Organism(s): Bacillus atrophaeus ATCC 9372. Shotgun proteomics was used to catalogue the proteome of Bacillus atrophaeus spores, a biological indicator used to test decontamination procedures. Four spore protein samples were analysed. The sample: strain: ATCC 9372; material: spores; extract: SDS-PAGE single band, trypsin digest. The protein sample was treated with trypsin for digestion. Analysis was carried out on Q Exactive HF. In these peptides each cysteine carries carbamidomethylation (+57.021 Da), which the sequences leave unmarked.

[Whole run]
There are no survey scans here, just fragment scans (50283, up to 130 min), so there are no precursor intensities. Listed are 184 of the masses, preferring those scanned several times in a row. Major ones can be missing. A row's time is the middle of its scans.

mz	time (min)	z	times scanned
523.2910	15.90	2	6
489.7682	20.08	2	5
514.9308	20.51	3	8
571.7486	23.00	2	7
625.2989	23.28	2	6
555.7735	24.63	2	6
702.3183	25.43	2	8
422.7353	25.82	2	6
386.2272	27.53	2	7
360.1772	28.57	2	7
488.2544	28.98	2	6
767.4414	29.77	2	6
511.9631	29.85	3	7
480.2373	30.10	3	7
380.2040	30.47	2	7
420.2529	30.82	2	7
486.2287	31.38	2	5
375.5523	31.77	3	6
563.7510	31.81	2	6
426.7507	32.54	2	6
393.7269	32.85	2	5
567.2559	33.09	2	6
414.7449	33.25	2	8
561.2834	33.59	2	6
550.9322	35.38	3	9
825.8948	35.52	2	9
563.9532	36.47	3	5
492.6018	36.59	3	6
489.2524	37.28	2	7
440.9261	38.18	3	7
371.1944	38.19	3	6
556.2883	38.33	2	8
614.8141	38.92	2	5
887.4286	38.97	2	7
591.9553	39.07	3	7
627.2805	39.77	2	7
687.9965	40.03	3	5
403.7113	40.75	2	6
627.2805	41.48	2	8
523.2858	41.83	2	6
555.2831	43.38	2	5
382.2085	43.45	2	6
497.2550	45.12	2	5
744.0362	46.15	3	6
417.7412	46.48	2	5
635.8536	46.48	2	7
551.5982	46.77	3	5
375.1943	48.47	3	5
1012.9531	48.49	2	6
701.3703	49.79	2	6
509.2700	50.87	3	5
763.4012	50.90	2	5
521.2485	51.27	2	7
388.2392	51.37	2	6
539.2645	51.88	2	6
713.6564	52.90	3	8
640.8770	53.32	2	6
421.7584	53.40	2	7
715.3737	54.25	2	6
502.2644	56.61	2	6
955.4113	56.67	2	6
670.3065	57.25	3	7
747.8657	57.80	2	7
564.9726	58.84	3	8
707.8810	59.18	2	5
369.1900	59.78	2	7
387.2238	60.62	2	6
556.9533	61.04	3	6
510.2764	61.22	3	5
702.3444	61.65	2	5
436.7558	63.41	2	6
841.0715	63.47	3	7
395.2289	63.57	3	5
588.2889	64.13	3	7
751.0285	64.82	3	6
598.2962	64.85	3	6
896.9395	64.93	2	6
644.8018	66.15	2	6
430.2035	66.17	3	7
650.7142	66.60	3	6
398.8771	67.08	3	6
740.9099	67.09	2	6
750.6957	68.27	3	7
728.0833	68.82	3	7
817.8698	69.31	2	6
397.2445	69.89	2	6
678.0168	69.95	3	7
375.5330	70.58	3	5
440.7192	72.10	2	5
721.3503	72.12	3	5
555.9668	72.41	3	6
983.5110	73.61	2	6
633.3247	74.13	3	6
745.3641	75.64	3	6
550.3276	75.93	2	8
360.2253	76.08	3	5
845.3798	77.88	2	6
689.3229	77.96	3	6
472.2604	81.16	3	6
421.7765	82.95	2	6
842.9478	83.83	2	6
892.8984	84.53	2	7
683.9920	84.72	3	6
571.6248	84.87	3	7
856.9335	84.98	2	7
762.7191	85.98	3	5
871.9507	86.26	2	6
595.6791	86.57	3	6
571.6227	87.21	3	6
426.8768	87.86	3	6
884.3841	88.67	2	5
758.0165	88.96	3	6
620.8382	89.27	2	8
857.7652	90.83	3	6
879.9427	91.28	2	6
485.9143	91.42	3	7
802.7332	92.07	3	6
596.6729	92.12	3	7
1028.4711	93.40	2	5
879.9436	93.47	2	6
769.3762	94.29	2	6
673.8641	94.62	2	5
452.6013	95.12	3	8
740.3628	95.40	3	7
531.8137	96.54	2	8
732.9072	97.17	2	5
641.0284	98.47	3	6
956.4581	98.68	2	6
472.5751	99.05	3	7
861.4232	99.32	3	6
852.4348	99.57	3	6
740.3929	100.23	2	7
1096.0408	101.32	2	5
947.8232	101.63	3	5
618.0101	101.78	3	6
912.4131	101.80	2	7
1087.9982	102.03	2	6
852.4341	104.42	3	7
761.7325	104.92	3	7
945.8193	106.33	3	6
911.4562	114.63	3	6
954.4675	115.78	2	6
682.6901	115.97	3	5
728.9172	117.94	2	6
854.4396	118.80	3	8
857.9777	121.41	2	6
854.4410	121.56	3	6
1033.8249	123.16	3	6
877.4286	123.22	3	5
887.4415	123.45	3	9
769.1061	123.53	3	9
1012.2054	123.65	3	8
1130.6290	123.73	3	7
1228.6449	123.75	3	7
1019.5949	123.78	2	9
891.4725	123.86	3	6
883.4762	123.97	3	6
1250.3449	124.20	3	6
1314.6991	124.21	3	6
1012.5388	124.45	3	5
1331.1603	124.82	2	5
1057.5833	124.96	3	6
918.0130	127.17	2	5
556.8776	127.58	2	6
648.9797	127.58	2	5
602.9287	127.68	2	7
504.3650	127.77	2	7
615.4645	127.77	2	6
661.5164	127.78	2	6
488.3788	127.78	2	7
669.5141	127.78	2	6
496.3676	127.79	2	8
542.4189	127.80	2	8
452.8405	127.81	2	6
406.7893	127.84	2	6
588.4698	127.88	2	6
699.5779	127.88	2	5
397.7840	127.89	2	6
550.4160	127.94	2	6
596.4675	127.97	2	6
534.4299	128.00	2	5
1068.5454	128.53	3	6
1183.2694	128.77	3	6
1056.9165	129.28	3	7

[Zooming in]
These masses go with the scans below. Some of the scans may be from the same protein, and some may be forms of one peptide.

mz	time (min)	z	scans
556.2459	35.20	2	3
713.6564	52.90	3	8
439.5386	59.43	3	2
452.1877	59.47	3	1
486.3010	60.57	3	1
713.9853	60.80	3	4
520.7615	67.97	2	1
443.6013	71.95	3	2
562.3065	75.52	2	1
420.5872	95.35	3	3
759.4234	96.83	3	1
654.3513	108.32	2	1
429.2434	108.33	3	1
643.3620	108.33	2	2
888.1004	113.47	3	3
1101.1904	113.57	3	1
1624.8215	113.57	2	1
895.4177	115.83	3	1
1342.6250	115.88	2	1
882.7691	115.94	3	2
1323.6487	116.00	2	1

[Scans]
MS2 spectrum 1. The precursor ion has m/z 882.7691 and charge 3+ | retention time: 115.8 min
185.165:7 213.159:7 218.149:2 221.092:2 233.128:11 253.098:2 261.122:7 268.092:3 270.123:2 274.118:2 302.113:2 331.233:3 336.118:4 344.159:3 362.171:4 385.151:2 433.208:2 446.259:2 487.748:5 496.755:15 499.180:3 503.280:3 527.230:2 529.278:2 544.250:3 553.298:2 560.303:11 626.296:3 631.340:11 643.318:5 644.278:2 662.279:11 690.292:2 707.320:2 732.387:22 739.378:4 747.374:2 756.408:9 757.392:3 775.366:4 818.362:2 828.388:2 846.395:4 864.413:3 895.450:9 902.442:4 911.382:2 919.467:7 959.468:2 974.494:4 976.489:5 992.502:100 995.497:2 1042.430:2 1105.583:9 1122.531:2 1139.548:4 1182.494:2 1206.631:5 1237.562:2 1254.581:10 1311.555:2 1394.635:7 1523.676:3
Ions assigned: {"y2": 218.149, "y3": 331.233, "y4": 446.259, "y5": 503.280, "y6": 560.303, "y7": 631.340, "y8": 732.387, "y9": 895.450, "y10": 992.502, "y10(2+)": 496.755, "y11": 1105.583, "y11(2+)": 553.298, "y12": 1206.631, "y16(2+)": 864.413, "b2": 213.159, "b5": 529.278, "b6": 643.318, "b7": 756.408, "b8": 919.467, "b9": 976.489, "b10": 1139.548, "b11": 1254.581, "y10-18": 974.494, "y10-18(2+)": 487.748, "b6-17": 626.296, "b7-17": 739.378, "b8-17": 902.442, "b9-17": 959.468, "b10-17": 1122.531, "b11-17": 1237.562, "a2": 185.165, "YG internal": 221.092, "PY-28 internal": 233.128, "PY internal": 261.122, "DW-28 internal": 274.118, "DW internal": 302.113, "GYD internal": 336.118, "PYT-18 internal": 344.159, "PYT internal": 362.171, "PYTA internal": 433.208, "YGYD internal": 499.180}
Candidates, best first:
- IVMGQNLYGYDWTLPYTAGGDLAK (high, 99%)
Protein: Spore peptidoglycan hydrolase (BATR1942_18690, A0ABN3ZFU9)

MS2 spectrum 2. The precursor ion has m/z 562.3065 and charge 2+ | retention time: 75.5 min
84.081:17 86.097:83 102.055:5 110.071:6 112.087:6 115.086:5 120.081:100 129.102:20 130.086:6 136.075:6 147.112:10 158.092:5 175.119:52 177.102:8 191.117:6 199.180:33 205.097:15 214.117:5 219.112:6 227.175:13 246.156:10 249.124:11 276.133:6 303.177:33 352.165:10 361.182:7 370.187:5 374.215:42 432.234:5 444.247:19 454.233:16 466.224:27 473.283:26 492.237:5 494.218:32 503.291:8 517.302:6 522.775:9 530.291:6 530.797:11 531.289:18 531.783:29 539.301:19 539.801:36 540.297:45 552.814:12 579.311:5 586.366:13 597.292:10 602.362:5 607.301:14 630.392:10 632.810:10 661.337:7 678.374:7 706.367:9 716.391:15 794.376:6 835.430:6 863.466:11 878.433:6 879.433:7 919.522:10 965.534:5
Ions assigned: {"y1": 175.119, "y2": 246.156, "y6": 630.392, "b2": 227.175, "b4": 494.218, "b5": 607.301, "b6": 706.367, "y1-17": 158.092, "y8-18": 879.433, "a2": 199.180, "a4": 466.224, "a5": 579.311, "a6": 678.374, "L/I immonium": 86.097, "R-17 immonium": 112.087}
Candidates, best first:
- LLNEIVATAR, carrying an aluminium ion in place of three protons (+23.958 Da) at an undetermined site (fairly high, 90%)
Protein: Spore peptidoglycan hydrolase (BATR1942_18690, A0ABN3ZFU9)

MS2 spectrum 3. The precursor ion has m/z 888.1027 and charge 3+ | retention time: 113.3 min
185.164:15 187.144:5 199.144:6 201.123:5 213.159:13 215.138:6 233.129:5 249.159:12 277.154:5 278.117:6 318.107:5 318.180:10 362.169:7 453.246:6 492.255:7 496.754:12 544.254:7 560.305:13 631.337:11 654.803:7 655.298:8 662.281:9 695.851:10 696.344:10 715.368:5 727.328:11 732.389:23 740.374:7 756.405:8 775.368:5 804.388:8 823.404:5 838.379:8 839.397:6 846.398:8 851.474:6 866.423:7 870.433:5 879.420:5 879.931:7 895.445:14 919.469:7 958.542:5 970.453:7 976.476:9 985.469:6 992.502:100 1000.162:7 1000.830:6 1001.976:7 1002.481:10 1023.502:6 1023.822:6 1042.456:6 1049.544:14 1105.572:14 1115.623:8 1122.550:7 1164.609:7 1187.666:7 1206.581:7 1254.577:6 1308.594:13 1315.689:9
Against scan 1, the neutral mass is about 16.00 Da heavier. The peaks in common include that scan's b11, y6, y7, y8, y9, y10, y10(2+) and y11.
Ions assigned: {"y6": 560.305, "y7": 631.337, "y8": 732.389, "y9": 895.445, "y10": 992.502, "y10(2+)": 496.754, "y11": 1105.572, "b2": 213.159, "b7": 756.405, "b8": 919.469, "b9": 976.476, "b11": 1254.577, "y2-17": 201.123, "y8-17": 715.368, "y13-18(2+)": 695.851, "y13-17(2+)": 696.344, "y18-17(2+)": 1001.976, "a2": 185.164, "TL-28 internal": 187.144, "TL internal": 215.138, "LY-28 internal": 249.159, "LY internal": 277.154, "DW(+15.99) internal": 318.107, "PYT internal": 362.169, "y18-17(2+) M+1": 1002.481}
Candidates, best first:
- IVMGQNLYGYDW(+15.99)TLPYTAGGDLAK (medium, 75%)
- IVM(+15.99)GQNLYGYDWTLPYTAGGDLAK (very low, 15%)
Protein: Spore peptidoglycan hydrolase (BATR1942_18690, A0ABN3ZFU9)

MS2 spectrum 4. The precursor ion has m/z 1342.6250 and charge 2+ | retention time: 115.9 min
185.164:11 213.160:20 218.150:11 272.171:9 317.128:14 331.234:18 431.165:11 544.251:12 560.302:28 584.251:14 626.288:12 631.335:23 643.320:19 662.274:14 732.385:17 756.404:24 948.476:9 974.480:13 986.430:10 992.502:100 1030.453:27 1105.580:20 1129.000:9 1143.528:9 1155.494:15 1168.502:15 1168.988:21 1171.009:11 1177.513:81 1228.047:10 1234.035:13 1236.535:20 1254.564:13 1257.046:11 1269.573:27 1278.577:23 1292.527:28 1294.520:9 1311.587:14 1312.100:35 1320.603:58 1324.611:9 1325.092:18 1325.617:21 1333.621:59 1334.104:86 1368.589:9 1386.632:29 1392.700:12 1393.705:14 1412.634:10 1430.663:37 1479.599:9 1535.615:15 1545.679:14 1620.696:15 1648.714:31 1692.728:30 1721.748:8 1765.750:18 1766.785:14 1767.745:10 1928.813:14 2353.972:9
Compared with scan 1, this peptide measures about 37.95 Da heavier. Shared peaks include that scan's b7, y2, y3, y6, y7, y8, y10 and y11. Moved by the same mass: scan 1's b11 to 1292.527.
Ions assigned: {"y2": 218.150, "y3": 331.234, "y6": 560.302, "y7": 631.335, "y8": 732.385, "y10": 992.502, "y11": 1105.580, "y13": 1392.700, "y14": 1545.679, "y16": 1765.750, "y17": 1928.813, "y21(2+)": 1171.009, "y22(2+)": 1236.535, "b2": 213.160, "b6": 643.320, "b7": 756.404, "b11": 1292.527, "b14": 1692.728, "b21": 2353.972, "y10-18": 974.480, "y22-17(2+)": 1228.047, "b6-17": 626.288, "a2": 185.164, "precursor-18(2+)": 1333.621, "precursor-17(2+)": 1334.104, "MGQ internal": 317.128, "MGQN internal": 431.165, "y13 M+1": 1393.705}
Candidates, best first:
- IVMGQNLYGYDWTLPYTAGGDLAK and a calcium ion in place of two protons (+37.947 Da), position not fixed by the fragments (fairly high, 90%)
Protein: Spore peptidoglycan hydrolase (BATR1942_18690, A0ABN3ZFU9)

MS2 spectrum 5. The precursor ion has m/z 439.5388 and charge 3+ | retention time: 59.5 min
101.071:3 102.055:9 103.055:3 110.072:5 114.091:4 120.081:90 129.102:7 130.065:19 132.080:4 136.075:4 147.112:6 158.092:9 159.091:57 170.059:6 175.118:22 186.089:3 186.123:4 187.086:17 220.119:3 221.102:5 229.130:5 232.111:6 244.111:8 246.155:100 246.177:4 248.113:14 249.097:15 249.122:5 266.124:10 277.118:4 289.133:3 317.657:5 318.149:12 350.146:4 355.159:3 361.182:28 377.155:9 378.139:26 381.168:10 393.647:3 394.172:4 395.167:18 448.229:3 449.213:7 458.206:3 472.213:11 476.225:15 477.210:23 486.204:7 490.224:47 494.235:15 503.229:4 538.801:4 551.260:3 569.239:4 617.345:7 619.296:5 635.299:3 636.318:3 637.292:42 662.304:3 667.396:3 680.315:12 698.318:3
Ions assigned: {"y1": 175.118, "y2": 246.155, "y3": 361.182, "y4": 490.224, "y5": 637.292, "b2": 266.124, "b3": 395.167, "b4": 494.235, "b5": 680.315, "y1-17": 158.092, "y2-17": 229.130, "y4-18": 472.213, "b2-18": 248.113, "b2-17": 249.097, "b3-18": 377.155, "b3-17": 378.139, "b4-18": 476.225, "b4-17": 477.210, "b5-18": 662.304, "a1": 101.071, "FE-28 internal": 249.122, "FE internal": 277.118, "E immonium": 102.055, "H immonium": 110.072, "F immonium": 120.081, "W immonium": 159.091}
Candidates, best first:
- QHEVWFEDAR (high, 99%)
Protein: Spore peptidoglycan hydrolase (BATR1942_18690, A0ABN3ZFU9)

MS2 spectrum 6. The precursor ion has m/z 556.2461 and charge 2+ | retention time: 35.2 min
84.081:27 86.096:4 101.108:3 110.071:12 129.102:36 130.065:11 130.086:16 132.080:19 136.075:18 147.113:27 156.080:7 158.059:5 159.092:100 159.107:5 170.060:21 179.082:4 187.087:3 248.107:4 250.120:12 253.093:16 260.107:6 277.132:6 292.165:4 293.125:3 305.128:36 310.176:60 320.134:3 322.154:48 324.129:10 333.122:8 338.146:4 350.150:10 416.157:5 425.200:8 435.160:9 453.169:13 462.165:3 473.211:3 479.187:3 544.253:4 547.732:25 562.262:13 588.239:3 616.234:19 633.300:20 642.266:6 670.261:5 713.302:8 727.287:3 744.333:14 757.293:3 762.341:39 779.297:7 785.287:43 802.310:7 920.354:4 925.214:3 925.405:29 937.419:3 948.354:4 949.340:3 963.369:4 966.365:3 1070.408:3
Ions assigned: {"y1": 147.113, "y2": 310.176, "y3": 425.200, "y4": 562.262, "y5": 633.300, "y6": 762.341, "y7": 925.405, "b2": 350.150, "b3": 479.187, "b6": 802.310, "y1-18": 129.102, "y1-17": 130.086, "y2-18": 292.165, "y4-18": 544.253, "y6-18": 744.333, "a2": 322.154, "precursor-17(2+)": 547.732, "HD internal": 253.093, "EAH-18 internal": 320.134, "AHD internal": 324.129, "EAH internal": 338.146, "HDY internal": 416.157, "EAHD internal": 453.169, "K-17 immonium": 84.081, "K immonium": 101.108, "H immonium": 110.071, "Y immonium": 136.075, "W immonium": 159.092}
Candidates, best first:
- WYEAHDYK (high, 99%)
Protein: Spore peptidoglycan hydrolase (BATR1942_18690, A0ABN3ZFU9)

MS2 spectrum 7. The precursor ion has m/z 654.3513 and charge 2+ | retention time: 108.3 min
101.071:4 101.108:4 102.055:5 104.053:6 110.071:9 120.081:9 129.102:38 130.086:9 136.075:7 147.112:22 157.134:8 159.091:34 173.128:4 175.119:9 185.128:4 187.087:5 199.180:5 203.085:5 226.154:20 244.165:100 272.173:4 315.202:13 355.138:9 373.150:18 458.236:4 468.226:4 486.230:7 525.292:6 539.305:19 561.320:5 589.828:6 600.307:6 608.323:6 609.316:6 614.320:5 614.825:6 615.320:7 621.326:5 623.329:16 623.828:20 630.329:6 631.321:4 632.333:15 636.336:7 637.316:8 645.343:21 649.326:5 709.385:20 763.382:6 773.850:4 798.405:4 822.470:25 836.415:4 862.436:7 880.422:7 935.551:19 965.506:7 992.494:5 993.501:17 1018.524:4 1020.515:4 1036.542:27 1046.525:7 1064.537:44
Ions assigned: nothing assigned
Candidates, best first: unassigned

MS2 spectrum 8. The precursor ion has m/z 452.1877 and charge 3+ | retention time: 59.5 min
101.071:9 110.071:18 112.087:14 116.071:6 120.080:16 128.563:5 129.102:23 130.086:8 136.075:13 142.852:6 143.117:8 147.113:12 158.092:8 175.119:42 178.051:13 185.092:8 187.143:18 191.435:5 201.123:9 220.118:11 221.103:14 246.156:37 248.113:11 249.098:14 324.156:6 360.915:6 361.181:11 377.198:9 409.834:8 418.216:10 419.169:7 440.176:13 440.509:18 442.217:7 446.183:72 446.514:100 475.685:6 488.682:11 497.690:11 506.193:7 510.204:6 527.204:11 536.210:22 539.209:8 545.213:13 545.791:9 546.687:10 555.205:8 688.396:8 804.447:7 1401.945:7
Ions assigned: {"y1": 175.119, "y2": 246.156, "y3": 361.181, "y8(2+)": 545.213, "b7(2+)": 497.690, "b8(2+)": 555.205, "y1-17": 158.092, "y8-18(2+)": 536.210, "b2-18": 248.113, "b2-17": 249.098, "b7-18(2+)": 488.682, "b8-17(2+)": 546.687, "a1": 101.071, "precursor-18(3+)": 446.183, "precursor-17(3+)": 446.514, "H immonium": 110.071, "R-17 immonium": 112.087, "F immonium": 120.080}
Candidates, best first:
- QHEVWFEDAR + a calcium ion in place of two protons (+37.947 Da) (site open) (low, 40%)
Protein: Spore peptidoglycan hydrolase (BATR1942_18690, A0ABN3ZFU9), if the peptide is right

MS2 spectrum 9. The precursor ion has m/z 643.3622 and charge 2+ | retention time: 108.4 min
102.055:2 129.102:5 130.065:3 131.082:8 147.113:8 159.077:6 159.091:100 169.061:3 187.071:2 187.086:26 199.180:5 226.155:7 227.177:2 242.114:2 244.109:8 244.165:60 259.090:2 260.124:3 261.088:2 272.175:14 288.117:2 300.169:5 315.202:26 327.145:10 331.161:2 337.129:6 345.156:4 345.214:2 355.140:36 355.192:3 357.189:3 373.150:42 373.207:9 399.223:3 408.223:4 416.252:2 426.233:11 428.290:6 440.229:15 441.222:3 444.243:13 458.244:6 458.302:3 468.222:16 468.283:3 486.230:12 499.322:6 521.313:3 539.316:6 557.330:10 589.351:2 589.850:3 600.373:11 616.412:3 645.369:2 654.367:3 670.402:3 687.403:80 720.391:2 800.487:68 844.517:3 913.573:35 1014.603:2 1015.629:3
Ions assigned: {"y1": 147.113, "y2": 244.165, "y3": 315.202, "y4": 428.290, "y5": 499.322, "y6": 600.373, "y7": 687.403, "y8": 800.487, "y9": 913.573, "b2": 187.071, "b3": 373.150, "b4": 486.230, "y1-18": 129.102, "y2-18": 226.155, "b2-18": 169.061, "b3-18": 355.140, "b4-18": 468.222, "a1": 102.055, "a2": 159.077, "a3": 345.156, "LI-28 internal": 199.180, "LI internal": 227.177, "STA-18 internal": 242.114, "GW internal": 244.109, "STA internal": 260.124, "WL-28 internal": 272.175, "WL internal": 300.169, "GWL internal": 357.189, "ISTA internal": 373.207, "W immonium": 159.091}
Candidates, best first:
- EGWLISTALAPK (high, 99%)
Protein: Spore peptidoglycan hydrolase (BATR1942_18690, A0ABN3ZFU9)

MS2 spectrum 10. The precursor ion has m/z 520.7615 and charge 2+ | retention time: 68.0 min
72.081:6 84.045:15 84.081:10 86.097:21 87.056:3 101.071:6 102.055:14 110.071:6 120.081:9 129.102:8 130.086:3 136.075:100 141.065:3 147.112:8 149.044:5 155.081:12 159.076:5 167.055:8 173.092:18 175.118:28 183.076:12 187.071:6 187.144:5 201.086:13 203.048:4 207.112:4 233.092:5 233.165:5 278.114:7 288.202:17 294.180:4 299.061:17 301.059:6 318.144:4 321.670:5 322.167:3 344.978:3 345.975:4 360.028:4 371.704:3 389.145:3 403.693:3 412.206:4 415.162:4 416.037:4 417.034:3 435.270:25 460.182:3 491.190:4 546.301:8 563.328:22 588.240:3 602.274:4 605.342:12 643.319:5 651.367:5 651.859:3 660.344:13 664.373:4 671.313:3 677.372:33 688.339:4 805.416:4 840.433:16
Ions assigned: {"y1": 175.118, "y2": 288.202, "y3": 435.270, "y4": 563.328, "y5": 677.372, "y6": 840.433, "b2": 201.086, "y4-17": 546.301, "y5-17": 660.344, "y6-17(2+)": 412.206, "b2-18": 183.076, "b4-18": 460.182, "b5-18": 588.240, "a1": 102.055, "a2": 173.092, "YN internal": 278.114, "E-18 immonium": 84.045, "L/I immonium": 86.097, "N immonium": 87.056, "Q immonium": 101.071, "F immonium": 120.081, "Y immonium": 136.075}
Candidates, best first:
- EAYNQFLR (high, 99%)
Protein: Spore peptidoglycan hydrolase (BATR1942_18690, A0ABN3ZFU9)

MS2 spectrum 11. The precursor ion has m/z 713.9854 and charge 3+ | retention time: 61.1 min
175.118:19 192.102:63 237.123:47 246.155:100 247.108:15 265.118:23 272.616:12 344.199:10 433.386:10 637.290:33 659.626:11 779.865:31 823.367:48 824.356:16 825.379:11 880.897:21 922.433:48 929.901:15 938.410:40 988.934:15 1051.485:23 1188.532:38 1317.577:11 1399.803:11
Compared with scan 5, the neutral mass is about 823.34 Da heavier. Shared peaks include scan 5's y1, y2 and y5. Moved by the same mass: that scan's b4 to 1317.577 (b11 here).
Ions assigned: {"y1": 175.118, "y2": 246.155, "y5": 637.290, "y6": 823.367, "y7": 922.433, "y8": 1051.485, "y9": 1188.532, "y12(2+)": 779.865, "y14(2+)": 880.897, "y15(2+)": 938.410, "y16(2+)": 988.934, "y16(3+)": 659.626, "b2": 265.118, "b11": 1317.577, "y15-17(2+)": 929.901, "b2-18": 247.108, "a2": 237.123}
Candidates, best first:
- YTDSN(+0.98)NKQHEVWFEDAR (fairly high, 85%)
- YTDSNNKQ(+0.98)HEVWFEDAR (very low, 5%)
- YTDSNN(+0.98)KQHEVWFEDAR (very low, 5%)
Protein: Spore peptidoglycan hydrolase (BATR1942_18690, A0ABN3ZFU9)

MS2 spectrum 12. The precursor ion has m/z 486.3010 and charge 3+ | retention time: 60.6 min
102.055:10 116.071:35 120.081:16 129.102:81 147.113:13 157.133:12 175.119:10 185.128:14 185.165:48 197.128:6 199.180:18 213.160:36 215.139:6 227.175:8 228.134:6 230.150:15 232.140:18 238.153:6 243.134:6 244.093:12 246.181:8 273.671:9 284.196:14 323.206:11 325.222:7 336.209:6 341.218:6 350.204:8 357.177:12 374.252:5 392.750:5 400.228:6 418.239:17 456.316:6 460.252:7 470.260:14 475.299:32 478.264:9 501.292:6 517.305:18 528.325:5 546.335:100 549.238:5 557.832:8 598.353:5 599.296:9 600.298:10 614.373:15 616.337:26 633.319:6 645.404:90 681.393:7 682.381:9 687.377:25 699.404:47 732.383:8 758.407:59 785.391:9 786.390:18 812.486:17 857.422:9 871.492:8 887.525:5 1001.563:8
Ions assigned: {"y1": 147.113, "y3": 374.252, "y4": 475.299, "y4(2+)": 238.153, "y5": 546.335, "y5(2+)": 273.671, "y6": 645.404, "y6(2+)": 323.206, "y8": 887.525, "y9": 1001.563, "y9(2+)": 501.292, "y10(2+)": 557.832, "y11(2+)": 614.373, "b2": 230.150, "b4": 456.316, "b6": 699.404, "b6(2+)": 350.204, "b7": 812.486, "y1-18": 129.102, "y5-18": 528.325, "b3-18": 325.222, "b6-18": 681.393, "b6-17": 682.381, "IVA internal": 284.196, "LLN internal": 341.218, "LNE internal": 357.177, "ATAR internal": 400.228, "LLNE internal": 470.260, "E immonium": 102.055}
Candidates, best first:
- TKLLNEIVATARK (high, 99%)
Protein: Spore peptidoglycan hydrolase (BATR1942_18690, A0ABN3ZFU9)

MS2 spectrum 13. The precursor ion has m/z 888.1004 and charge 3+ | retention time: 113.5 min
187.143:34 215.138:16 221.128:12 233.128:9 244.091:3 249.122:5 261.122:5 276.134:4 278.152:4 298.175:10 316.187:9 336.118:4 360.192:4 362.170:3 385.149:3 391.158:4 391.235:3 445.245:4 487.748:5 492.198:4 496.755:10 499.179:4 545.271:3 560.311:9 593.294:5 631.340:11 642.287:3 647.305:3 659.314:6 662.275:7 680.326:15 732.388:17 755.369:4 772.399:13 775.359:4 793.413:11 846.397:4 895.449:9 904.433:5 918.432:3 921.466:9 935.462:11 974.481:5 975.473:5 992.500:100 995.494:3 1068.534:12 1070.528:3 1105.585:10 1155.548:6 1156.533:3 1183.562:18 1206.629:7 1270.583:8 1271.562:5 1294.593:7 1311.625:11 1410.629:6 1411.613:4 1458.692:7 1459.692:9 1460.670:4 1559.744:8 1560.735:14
Against scan 1, the neutral mass is about 15.99 Da heavier. Shared peaks include that scan's y7, y8, y9, y10(2+), y11 and y12. Moved by the same mass: that scan's b5 to 545.271, b6 to 659.314, b7 to 772.399, b8 to 935.462, b10 to 1155.548.
Ions assigned: {"y7": 631.340, "y8": 732.388, "y9": 895.449, "y10(2+)": 496.755, "y11": 1105.585, "y12": 1206.629, "b3": 360.192, "b5": 545.271, "b6": 659.314, "b7": 772.399, "b8": 935.462, "b10": 1155.548, "b11": 1270.583, "y10-18(2+)": 487.748, "b6-17": 642.287, "b7-17": 755.369, "b8-17": 918.432, "b9-18": 974.481, "PY-28 internal": 233.128, "PY internal": 261.122, "GYD internal": 336.118, "PYT internal": 362.170, "YGYD internal": 499.179}
Candidates, best first:
- IVM(+15.99)GQNLYGYDWTLPYTAGGDLAK (high, 99%)
Protein: Spore peptidoglycan hydrolase (BATR1942_18690, A0ABN3ZFU9)
Probable second peptide in the scan: TITFQDFQLSSDLMK (2+), giving b2 215.138, y2 278.152, b3 316.187, y3 391.235, y5 593.294, y6 680.326, y7 793.413, y8 921.466, y9 1068.534, y10 1183.562, y11 1311.625, y12 1458.692, y13 1559.744

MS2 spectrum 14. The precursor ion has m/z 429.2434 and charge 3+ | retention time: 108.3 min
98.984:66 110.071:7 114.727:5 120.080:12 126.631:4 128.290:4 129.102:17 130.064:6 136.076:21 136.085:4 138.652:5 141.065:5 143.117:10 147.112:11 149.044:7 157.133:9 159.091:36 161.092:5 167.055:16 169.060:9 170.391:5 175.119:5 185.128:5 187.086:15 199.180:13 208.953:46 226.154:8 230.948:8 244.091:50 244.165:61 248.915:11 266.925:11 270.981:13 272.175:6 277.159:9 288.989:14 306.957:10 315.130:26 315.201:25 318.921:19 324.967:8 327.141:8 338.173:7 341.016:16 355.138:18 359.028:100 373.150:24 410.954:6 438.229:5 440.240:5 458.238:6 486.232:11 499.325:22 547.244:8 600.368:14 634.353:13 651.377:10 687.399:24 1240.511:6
The same neutral mass as scan 9, at another charge and at about the same time. Shared peaks include that scan's b3, b4, y1, y2, y3, y5, y6 and y7.
Ions assigned: {"y1": 147.112, "y2": 244.165, "y3": 315.201, "y5": 499.325, "y6": 600.368, "y7": 687.399, "b3": 373.150, "b4": 486.232, "y1-18": 129.102, "y2-18": 226.154, "b2-18": 169.060, "b3-18": 355.138, "a4": 458.238, "W immonium": 159.091}
Candidates, best first:
- EGWLISTALAPK (high, 99%)
Protein: Spore peptidoglycan hydrolase (BATR1942_18690, A0ABN3ZFU9)

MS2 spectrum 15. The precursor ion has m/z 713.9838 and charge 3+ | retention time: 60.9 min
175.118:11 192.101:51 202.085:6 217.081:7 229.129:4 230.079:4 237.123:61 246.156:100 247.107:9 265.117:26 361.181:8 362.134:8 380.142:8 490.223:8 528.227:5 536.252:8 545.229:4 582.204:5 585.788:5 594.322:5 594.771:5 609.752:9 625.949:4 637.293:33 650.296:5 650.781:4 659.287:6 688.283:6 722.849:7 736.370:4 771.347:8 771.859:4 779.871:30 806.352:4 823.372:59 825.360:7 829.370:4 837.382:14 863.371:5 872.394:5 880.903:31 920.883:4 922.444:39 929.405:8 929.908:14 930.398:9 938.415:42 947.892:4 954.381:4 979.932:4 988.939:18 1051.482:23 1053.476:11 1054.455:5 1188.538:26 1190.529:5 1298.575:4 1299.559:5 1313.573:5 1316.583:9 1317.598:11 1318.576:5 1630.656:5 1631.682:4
The same precursor as scan 11 and at about the same time. Recurring here: that scan's y6, y7, y8, y9, y12(2+), y14(2+), y15(2+) and y16(2+).
Ions assigned: {"y1": 175.118, "y2": 246.156, "y3": 361.181, "y4": 490.223, "y5": 637.293, "y6": 823.372, "y7": 922.444, "y8": 1051.482, "y9": 1188.538, "y9(2+)": 594.771, "y10": 1316.583, "y11(2+)": 722.849, "y12(2+)": 779.871, "y13(2+)": 837.382, "y14(2+)": 880.903, "y15(2+)": 938.415, "y15(3+)": 625.949, "y16(2+)": 988.939, "b2": 265.117, "b3": 380.142, "b5": 582.204, "b9(2+)": 545.229, "b10(2+)": 609.752, "b11(2+)": 659.287, "b15(2+)": 947.892, "y2-17": 229.129, "y6-17": 806.352, "y10-18": 1298.575, "y12-17(2+)": 771.347, "y14-17(2+)": 872.394, "y15-18(2+)": 929.405, "y15-17(2+)": 929.908, "y16-18(2+)": 979.932, "b2-18": 247.107, "b3-18": 362.134, "b11-18": 1299.559, "b11-17(2+)": 650.781, "a2": 237.123, "TD internal": 217.081}
Candidates, best first:
- YTDSN(+0.98)NKQHEVWFEDAR (high, 99%)
Protein: Spore peptidoglycan hydrolase (BATR1942_18690, A0ABN3ZFU9)

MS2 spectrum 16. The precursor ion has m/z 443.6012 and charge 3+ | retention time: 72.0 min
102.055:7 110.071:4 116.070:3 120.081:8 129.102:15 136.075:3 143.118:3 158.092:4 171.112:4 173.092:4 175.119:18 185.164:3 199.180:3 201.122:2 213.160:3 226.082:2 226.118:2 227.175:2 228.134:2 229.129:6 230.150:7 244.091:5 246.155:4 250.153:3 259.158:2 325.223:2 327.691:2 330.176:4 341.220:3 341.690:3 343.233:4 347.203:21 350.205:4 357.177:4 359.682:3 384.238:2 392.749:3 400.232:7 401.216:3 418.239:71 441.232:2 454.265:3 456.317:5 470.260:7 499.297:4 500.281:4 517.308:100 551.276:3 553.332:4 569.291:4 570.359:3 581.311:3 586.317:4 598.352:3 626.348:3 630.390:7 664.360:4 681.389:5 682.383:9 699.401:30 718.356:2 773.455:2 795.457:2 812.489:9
Relative to scan 12, the neutral mass is about 128.10 Da lighter. Shared peaks include scan 12's b2, b4, b6, b6(2+) and b7. Shifted by that mass, divided by the ion's charge: that scan's y3 to 246.155 (y2 here), y4 to 347.203 (y3 here), y5 to 418.239 (y4 here), y6 to 517.308 (y5 here), y6(2+) to 259.158 (y5(2+) here).
Ions assigned: {"y1": 175.119, "y2": 246.155, "y3": 347.203, "y4": 418.239, "y5": 517.308, "y5(2+)": 259.158, "y6": 630.390, "b2": 230.150, "b3": 343.233, "b4": 456.317, "b5": 570.359, "b6": 699.401, "b6(2+)": 350.205, "b7": 812.489, "y1-17": 158.092, "y2-17": 229.129, "y3-17": 330.176, "y4-18": 400.232, "y4-17": 401.216, "y5-18": 499.297, "y5-17": 500.281, "y5-18(2+)": 250.153, "b3-18": 325.223, "b5-17": 553.332, "b6-18": 681.389, "b6-17(2+)": 341.690, "b7-17": 795.457, "VA-28 internal": 143.118, "VA internal": 171.112, "AT internal": 173.092, "IV-28 internal": 185.164, "LL-28 internal": 199.180, "IV internal": 213.160, "NE-18 internal": 226.082, "LL internal": 227.175, "LN internal": 228.134, "NE internal": 244.091, "LLN internal": 341.220, "LNE internal": 357.177, "LLNE internal": 470.260, "E immonium": 102.055}
Candidates, best first:
- TKLLNEIVATAR (fairly high, 95%)
Protein: Spore peptidoglycan hydrolase (BATR1942_18690, A0ABN3ZFU9)

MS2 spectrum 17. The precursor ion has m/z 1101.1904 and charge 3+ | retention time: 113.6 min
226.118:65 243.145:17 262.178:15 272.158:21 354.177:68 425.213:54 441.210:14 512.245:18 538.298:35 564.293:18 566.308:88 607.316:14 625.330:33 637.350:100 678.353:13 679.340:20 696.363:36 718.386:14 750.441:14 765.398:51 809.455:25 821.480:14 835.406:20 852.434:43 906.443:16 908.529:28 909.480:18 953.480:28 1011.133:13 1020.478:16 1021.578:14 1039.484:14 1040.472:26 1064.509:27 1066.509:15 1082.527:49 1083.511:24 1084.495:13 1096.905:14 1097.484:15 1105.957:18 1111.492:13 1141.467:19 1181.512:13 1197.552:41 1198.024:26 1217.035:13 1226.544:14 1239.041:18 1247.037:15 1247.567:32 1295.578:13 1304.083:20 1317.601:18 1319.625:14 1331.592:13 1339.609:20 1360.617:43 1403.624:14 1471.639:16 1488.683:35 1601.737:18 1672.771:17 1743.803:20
Ions assigned: nothing assigned
Candidates, best first: not identified

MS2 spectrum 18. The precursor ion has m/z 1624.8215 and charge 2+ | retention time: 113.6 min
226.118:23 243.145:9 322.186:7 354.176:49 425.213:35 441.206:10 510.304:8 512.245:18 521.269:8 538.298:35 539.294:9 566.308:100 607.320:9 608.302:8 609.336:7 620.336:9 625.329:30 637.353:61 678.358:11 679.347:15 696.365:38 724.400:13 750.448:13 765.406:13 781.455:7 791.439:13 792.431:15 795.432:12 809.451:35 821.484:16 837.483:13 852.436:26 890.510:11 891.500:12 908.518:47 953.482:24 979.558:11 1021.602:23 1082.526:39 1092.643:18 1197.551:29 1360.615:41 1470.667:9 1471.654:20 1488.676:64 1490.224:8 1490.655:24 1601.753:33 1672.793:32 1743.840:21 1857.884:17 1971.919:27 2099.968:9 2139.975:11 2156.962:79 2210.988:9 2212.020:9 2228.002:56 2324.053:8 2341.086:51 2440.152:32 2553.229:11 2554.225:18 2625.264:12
Ions assigned: {"y2": 322.186, "y4": 566.308, "y5": 637.353, "y6": 765.406, "y7": 852.436, "y8": 953.482, "y9": 1082.526, "y10": 1197.551, "y11": 1360.615, "y12": 1488.676, "y13": 1601.753, "y14": 1672.793, "y15": 1743.840, "y16": 1857.884, "y17": 1971.919, "y18": 2099.968, "b6": 625.329, "b7": 696.365, "b8": 809.451, "b9": 908.518, "b10": 1021.602, "b11": 1092.643, "y12-18": 1470.667, "y12-17": 1471.654, "y19-17": 2139.975, "y20-17": 2210.988, "b6-18": 607.320, "b6-17": 608.302, "b7-18": 678.358, "b7-17": 679.347, "b8-18": 791.439, "b8-17": 792.431, "b9-18": 890.510, "b9-17": 891.500, "a8": 781.455, "PQ internal": 226.118, "PQQ internal": 354.176, "PQQA internal": 425.213, "SPQQ internal": 441.206, "PQQAI internal": 538.298}
Candidates, best first:
- ALSPQQAIVLAGQNNAAIQYDETSQAPFFR (high, 99%)
Protein: Spore peptidoglycan hydrolase (BATR1942_18690, A0ABN3ZFU9)

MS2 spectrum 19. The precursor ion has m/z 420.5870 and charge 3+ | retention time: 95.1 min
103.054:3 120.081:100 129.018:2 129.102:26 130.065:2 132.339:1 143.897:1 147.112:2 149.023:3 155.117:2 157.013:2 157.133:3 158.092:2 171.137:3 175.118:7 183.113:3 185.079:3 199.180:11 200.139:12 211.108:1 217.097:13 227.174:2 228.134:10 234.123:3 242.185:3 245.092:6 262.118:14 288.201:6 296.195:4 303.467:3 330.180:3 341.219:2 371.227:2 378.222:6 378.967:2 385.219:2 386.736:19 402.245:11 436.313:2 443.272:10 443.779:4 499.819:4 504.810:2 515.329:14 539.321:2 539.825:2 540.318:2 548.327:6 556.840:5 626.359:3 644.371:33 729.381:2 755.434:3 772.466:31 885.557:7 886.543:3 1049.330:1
Ions assigned: {"y1": 175.118, "y2": 288.201, "y3": 402.245, "y4": 515.329, "y5": 644.371, "y6": 772.466, "y6(2+)": 386.736, "y8(2+)": 499.819, "y9(2+)": 556.840, "b2": 262.118, "y1-17": 158.092, "y3-17": 385.219, "y5-18": 626.359, "y6-17": 755.434, "y6-17(2+)": 378.222, "y9-17(2+)": 548.327, "b2-17": 245.092, "a2": 234.123, "LI-28 internal": 199.180, "NL-28 internal": 200.139, "LI internal": 227.174, "NL internal": 228.134, "IK internal": 242.185, "NLI internal": 341.219, "IKE internal": 371.227, "F immonium": 120.081}
Candidates, best first:
- FNLIKELNLR (high, 99%)
Protein: Spore peptidoglycan hydrolase (BATR1942_18690, A0ABN3ZFU9)

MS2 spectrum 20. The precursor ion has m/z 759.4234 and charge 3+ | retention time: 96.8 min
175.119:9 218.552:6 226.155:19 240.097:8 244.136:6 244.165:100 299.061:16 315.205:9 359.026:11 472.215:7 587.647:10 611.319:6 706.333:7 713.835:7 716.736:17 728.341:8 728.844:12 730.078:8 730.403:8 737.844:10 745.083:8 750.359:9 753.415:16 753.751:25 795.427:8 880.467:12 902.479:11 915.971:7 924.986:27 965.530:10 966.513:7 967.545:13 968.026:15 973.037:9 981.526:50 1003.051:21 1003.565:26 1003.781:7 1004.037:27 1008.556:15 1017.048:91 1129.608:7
Ions assigned: {"y2": 244.165, "y3": 315.205, "b4": 472.215, "b13(2+)": 795.427, "b16(2+)": 924.986, "b17(2+)": 981.526, "b18(2+)": 1017.048, "y2-18": 226.155, "b15-18(2+)": 880.467, "b16-18(2+)": 915.971, "precursor-18(3+)": 753.415, "precursor-17(3+)": 753.751}
Candidates, best first:
- EARDILHREGWLISTALAPK (fairly high, 90%)
Protein: Spore peptidoglycan hydrolase (BATR1942_18690, A0ABN3ZFU9)

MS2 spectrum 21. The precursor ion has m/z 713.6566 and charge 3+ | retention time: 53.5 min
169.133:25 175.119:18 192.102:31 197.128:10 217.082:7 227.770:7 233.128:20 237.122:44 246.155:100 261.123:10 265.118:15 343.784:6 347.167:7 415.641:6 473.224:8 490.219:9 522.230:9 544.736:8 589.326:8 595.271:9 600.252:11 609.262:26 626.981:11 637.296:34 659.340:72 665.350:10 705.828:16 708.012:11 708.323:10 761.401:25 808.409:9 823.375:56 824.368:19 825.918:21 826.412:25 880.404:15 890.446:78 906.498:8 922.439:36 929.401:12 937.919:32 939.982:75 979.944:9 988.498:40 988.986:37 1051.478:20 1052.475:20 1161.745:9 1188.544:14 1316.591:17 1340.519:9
Compared with scan 15, this peptide measures about 0.98 Da lighter. Shared peaks include that scan's y1, y2, y4, y5, y6, y7, y8 and y9. Shifted by that mass, divided by the ion's charge: scan 15's b9(2+) to 544.736, b10(2+) to 609.262, y14(2+) to 880.404, y15(2+) to 937.919.
Ions assigned: {"y1": 175.119, "y2": 246.155, "y4": 490.219, "y5": 637.296, "y6": 823.375, "y7": 922.439, "y8": 1051.478, "y9": 1188.544, "y14(2+)": 880.404, "y15(2+)": 937.919, "b2": 265.118, "b9(2+)": 544.736, "b10(2+)": 609.262, "b11": 1316.591, "y15-17(2+)": 929.401, "y16-17(2+)": 979.944, "b10-18(2+)": 600.252, "a2": 237.122, "TD internal": 217.082, "y8 M+1": 1052.475}
Candidates, best first:
- YTDSNNKQHEVWFEDAR (high, 99%)
Protein: Spore peptidoglycan hydrolase (BATR1942_18690, A0ABN3ZFU9)

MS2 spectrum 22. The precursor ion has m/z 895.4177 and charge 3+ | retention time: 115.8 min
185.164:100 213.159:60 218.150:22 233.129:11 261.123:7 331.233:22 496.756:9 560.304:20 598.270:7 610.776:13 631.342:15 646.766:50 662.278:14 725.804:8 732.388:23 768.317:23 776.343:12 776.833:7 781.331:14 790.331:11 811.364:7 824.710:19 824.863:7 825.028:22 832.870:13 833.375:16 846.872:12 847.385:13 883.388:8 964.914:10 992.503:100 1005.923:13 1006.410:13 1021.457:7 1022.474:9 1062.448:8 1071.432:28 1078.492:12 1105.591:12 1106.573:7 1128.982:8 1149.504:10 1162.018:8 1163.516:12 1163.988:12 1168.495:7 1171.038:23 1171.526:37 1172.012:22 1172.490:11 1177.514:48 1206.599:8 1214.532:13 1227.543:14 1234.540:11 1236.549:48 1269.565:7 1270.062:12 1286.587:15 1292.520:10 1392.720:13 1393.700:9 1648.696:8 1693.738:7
Same neutral mass as scan 4, at another charge and at about the same time. The peaks in common include that scan's y3, y6, y7, y8, y10, y11, y13 and y22(2+).
Ions assigned: {"y2": 218.150, "y3": 331.233, "y6": 560.304, "y7": 631.342, "y8": 732.388, "y10": 992.503, "y10(2+)": 496.756, "y11": 1105.591, "y13": 1392.720, "y16(2+)": 883.388, "y17(2+)": 964.914, "y18(2+)": 1021.457, "y19(2+)": 1078.492, "y21(2+)": 1171.038, "y22(2+)": 1236.549, "b2": 213.159, "b11": 1292.520, "y21-18(2+)": 1162.018, "y22-18(2+)": 1227.543, "a2": 185.164, "PY-28 internal": 233.129, "PY internal": 261.123}
Candidates, best first:
- IVMGQNLYGYDWTLPYTAGGDLAK with a calcium ion in place of two protons (+37.947 Da); the site is not settled (fairly high, 90%)
Protein: Spore peptidoglycan hydrolase (BATR1942_18690, A0ABN3ZFU9)

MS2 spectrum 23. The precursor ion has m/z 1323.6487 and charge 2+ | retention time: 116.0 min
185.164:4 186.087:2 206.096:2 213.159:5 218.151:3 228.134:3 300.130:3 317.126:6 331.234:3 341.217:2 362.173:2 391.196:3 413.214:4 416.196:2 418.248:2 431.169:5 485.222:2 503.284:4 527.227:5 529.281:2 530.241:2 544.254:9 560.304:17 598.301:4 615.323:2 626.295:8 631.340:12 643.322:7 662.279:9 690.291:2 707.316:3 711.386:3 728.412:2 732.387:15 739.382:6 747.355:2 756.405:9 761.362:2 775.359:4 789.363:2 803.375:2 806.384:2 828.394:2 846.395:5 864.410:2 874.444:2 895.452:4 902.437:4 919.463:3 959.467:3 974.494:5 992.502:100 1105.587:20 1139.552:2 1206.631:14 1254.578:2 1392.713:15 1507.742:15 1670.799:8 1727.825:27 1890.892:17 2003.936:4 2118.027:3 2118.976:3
The same neutral mass as scan 1, at another charge and at about the same time. Shared peaks include scan 1's y6, y7, y8, y9, y10, y11, y12 and y16(2+).
Ions assigned: {"y2": 218.151, "y3": 331.234, "y5": 503.284, "y6": 560.304, "y7": 631.340, "y8": 732.387, "y9": 895.452, "y10": 992.502, "y11": 1105.587, "y12": 1206.631, "y13": 1392.713, "y14": 1507.742, "y15": 1670.799, "y16": 1727.825, "y16(2+)": 864.410, "y17": 1890.892, "y19": 2118.027, "b2": 213.159, "b5": 529.281, "b6": 643.322, "b7": 756.405, "b8": 919.463, "b10": 1139.552, "b11": 1254.578, "y10-18": 974.494, "b6-17": 626.295, "b7-17": 739.382, "b8-17": 902.437, "b9-17": 959.467, "a2": 185.164, "a6": 615.323, "a7": 728.412, "GQ internal": 186.087, "NL internal": 228.134, "GQN internal": 300.130, "MGQ internal": 317.126, "PYT internal": 362.173, "NLY internal": 391.196, "GQNL internal": 413.214, "VMGQ internal": 416.196, "MGQN internal": 431.169}
Candidates, best first:
- IVMGQNLYGYDWTLPYTAGGDLAK (high, 99%)
Protein: Spore peptidoglycan hydrolase (BATR1942_18690, A0ABN3ZFU9)

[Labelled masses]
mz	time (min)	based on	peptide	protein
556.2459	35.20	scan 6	WYEAHDYK	Spore peptidoglycan hydrolase (A0ABN3ZFU9)
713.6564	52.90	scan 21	YTDSNNKQHEVWFEDAR	Spore peptidoglycan hydrolase (A0ABN3ZFU9)
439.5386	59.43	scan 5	QHEVWFEDAR	Spore peptidoglycan hydrolase (A0ABN3ZFU9)
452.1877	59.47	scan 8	QHEVWFEDAR plus a calcium ion in place of two protons (+37.947 Da), site not determined (only a guess)	Spore peptidoglycan hydrolase (A0ABN3ZFU9), if the peptide is right
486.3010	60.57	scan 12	TKLLNEIVATARK	Spore peptidoglycan hydrolase (A0ABN3ZFU9)
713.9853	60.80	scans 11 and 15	YTDSN(+0.98)NKQHEVWFEDAR	Spore peptidoglycan hydrolase (A0ABN3ZFU9)
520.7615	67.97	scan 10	EAYNQFLR	Spore peptidoglycan hydrolase (A0ABN3ZFU9)
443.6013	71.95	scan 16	TKLLNEIVATAR	Spore peptidoglycan hydrolase (A0ABN3ZFU9)
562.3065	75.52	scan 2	LLNEIVATAR plus an aluminium ion in place of three protons (+23.958 Da), site not determined	Spore peptidoglycan hydrolase (A0ABN3ZFU9)
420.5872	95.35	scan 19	FNLIKELNLR	Spore peptidoglycan hydrolase (A0ABN3ZFU9)
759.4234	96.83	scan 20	EARDILHREGWLISTALAPK	Spore peptidoglycan hydrolase (A0ABN3ZFU9)
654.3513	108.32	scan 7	unknown	-
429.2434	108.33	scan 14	EGWLISTALAPK	Spore peptidoglycan hydrolase (A0ABN3ZFU9)
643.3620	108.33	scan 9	EGWLISTALAPK	Spore peptidoglycan hydrolase (A0ABN3ZFU9)
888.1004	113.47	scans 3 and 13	IVM(+15.99)GQNLYGYDWTLPYTAGGDLAK	Spore peptidoglycan hydrolase (A0ABN3ZFU9)
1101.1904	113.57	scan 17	unknown	-
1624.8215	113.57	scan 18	ALSPQQAIVLAGQNNAAIQYDETSQAPFFR	Spore peptidoglycan hydrolase (A0ABN3ZFU9)
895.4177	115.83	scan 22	IVMGQNLYGYDWTLPYTAGGDLAK with a calcium ion in place of two protons (+37.947 Da) (unlocalised)	Spore peptidoglycan hydrolase (A0ABN3ZFU9)
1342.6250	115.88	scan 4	IVMGQNLYGYDWTLPYTAGGDLAK with a calcium ion in place of two protons (+37.947 Da); the site is not settled	Spore peptidoglycan hydrolase (A0ABN3ZFU9)
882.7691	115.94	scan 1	IVMGQNLYGYDWTLPYTAGGDLAK	Spore peptidoglycan hydrolase (A0ABN3ZFU9)
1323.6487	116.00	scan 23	IVMGQNLYGYDWTLPYTAGGDLAK	Spore peptidoglycan hydrolase (A0ABN3ZFU9)

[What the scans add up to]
- Scans 1, 2, 3, 4, 5, 6, 9, 10, 11, 12, 13, 14, 15, 16, 18, 19, 20, 21, 22 and 23: 12 peptides of Spore peptidoglycan hydrolase (BATR1942_18690, A0ABN3ZFU9). These scans cover residues 189-201, 220-247, 256-263, 311-381 and 387-396 of its 426 residues. Scan 8 may belong here too.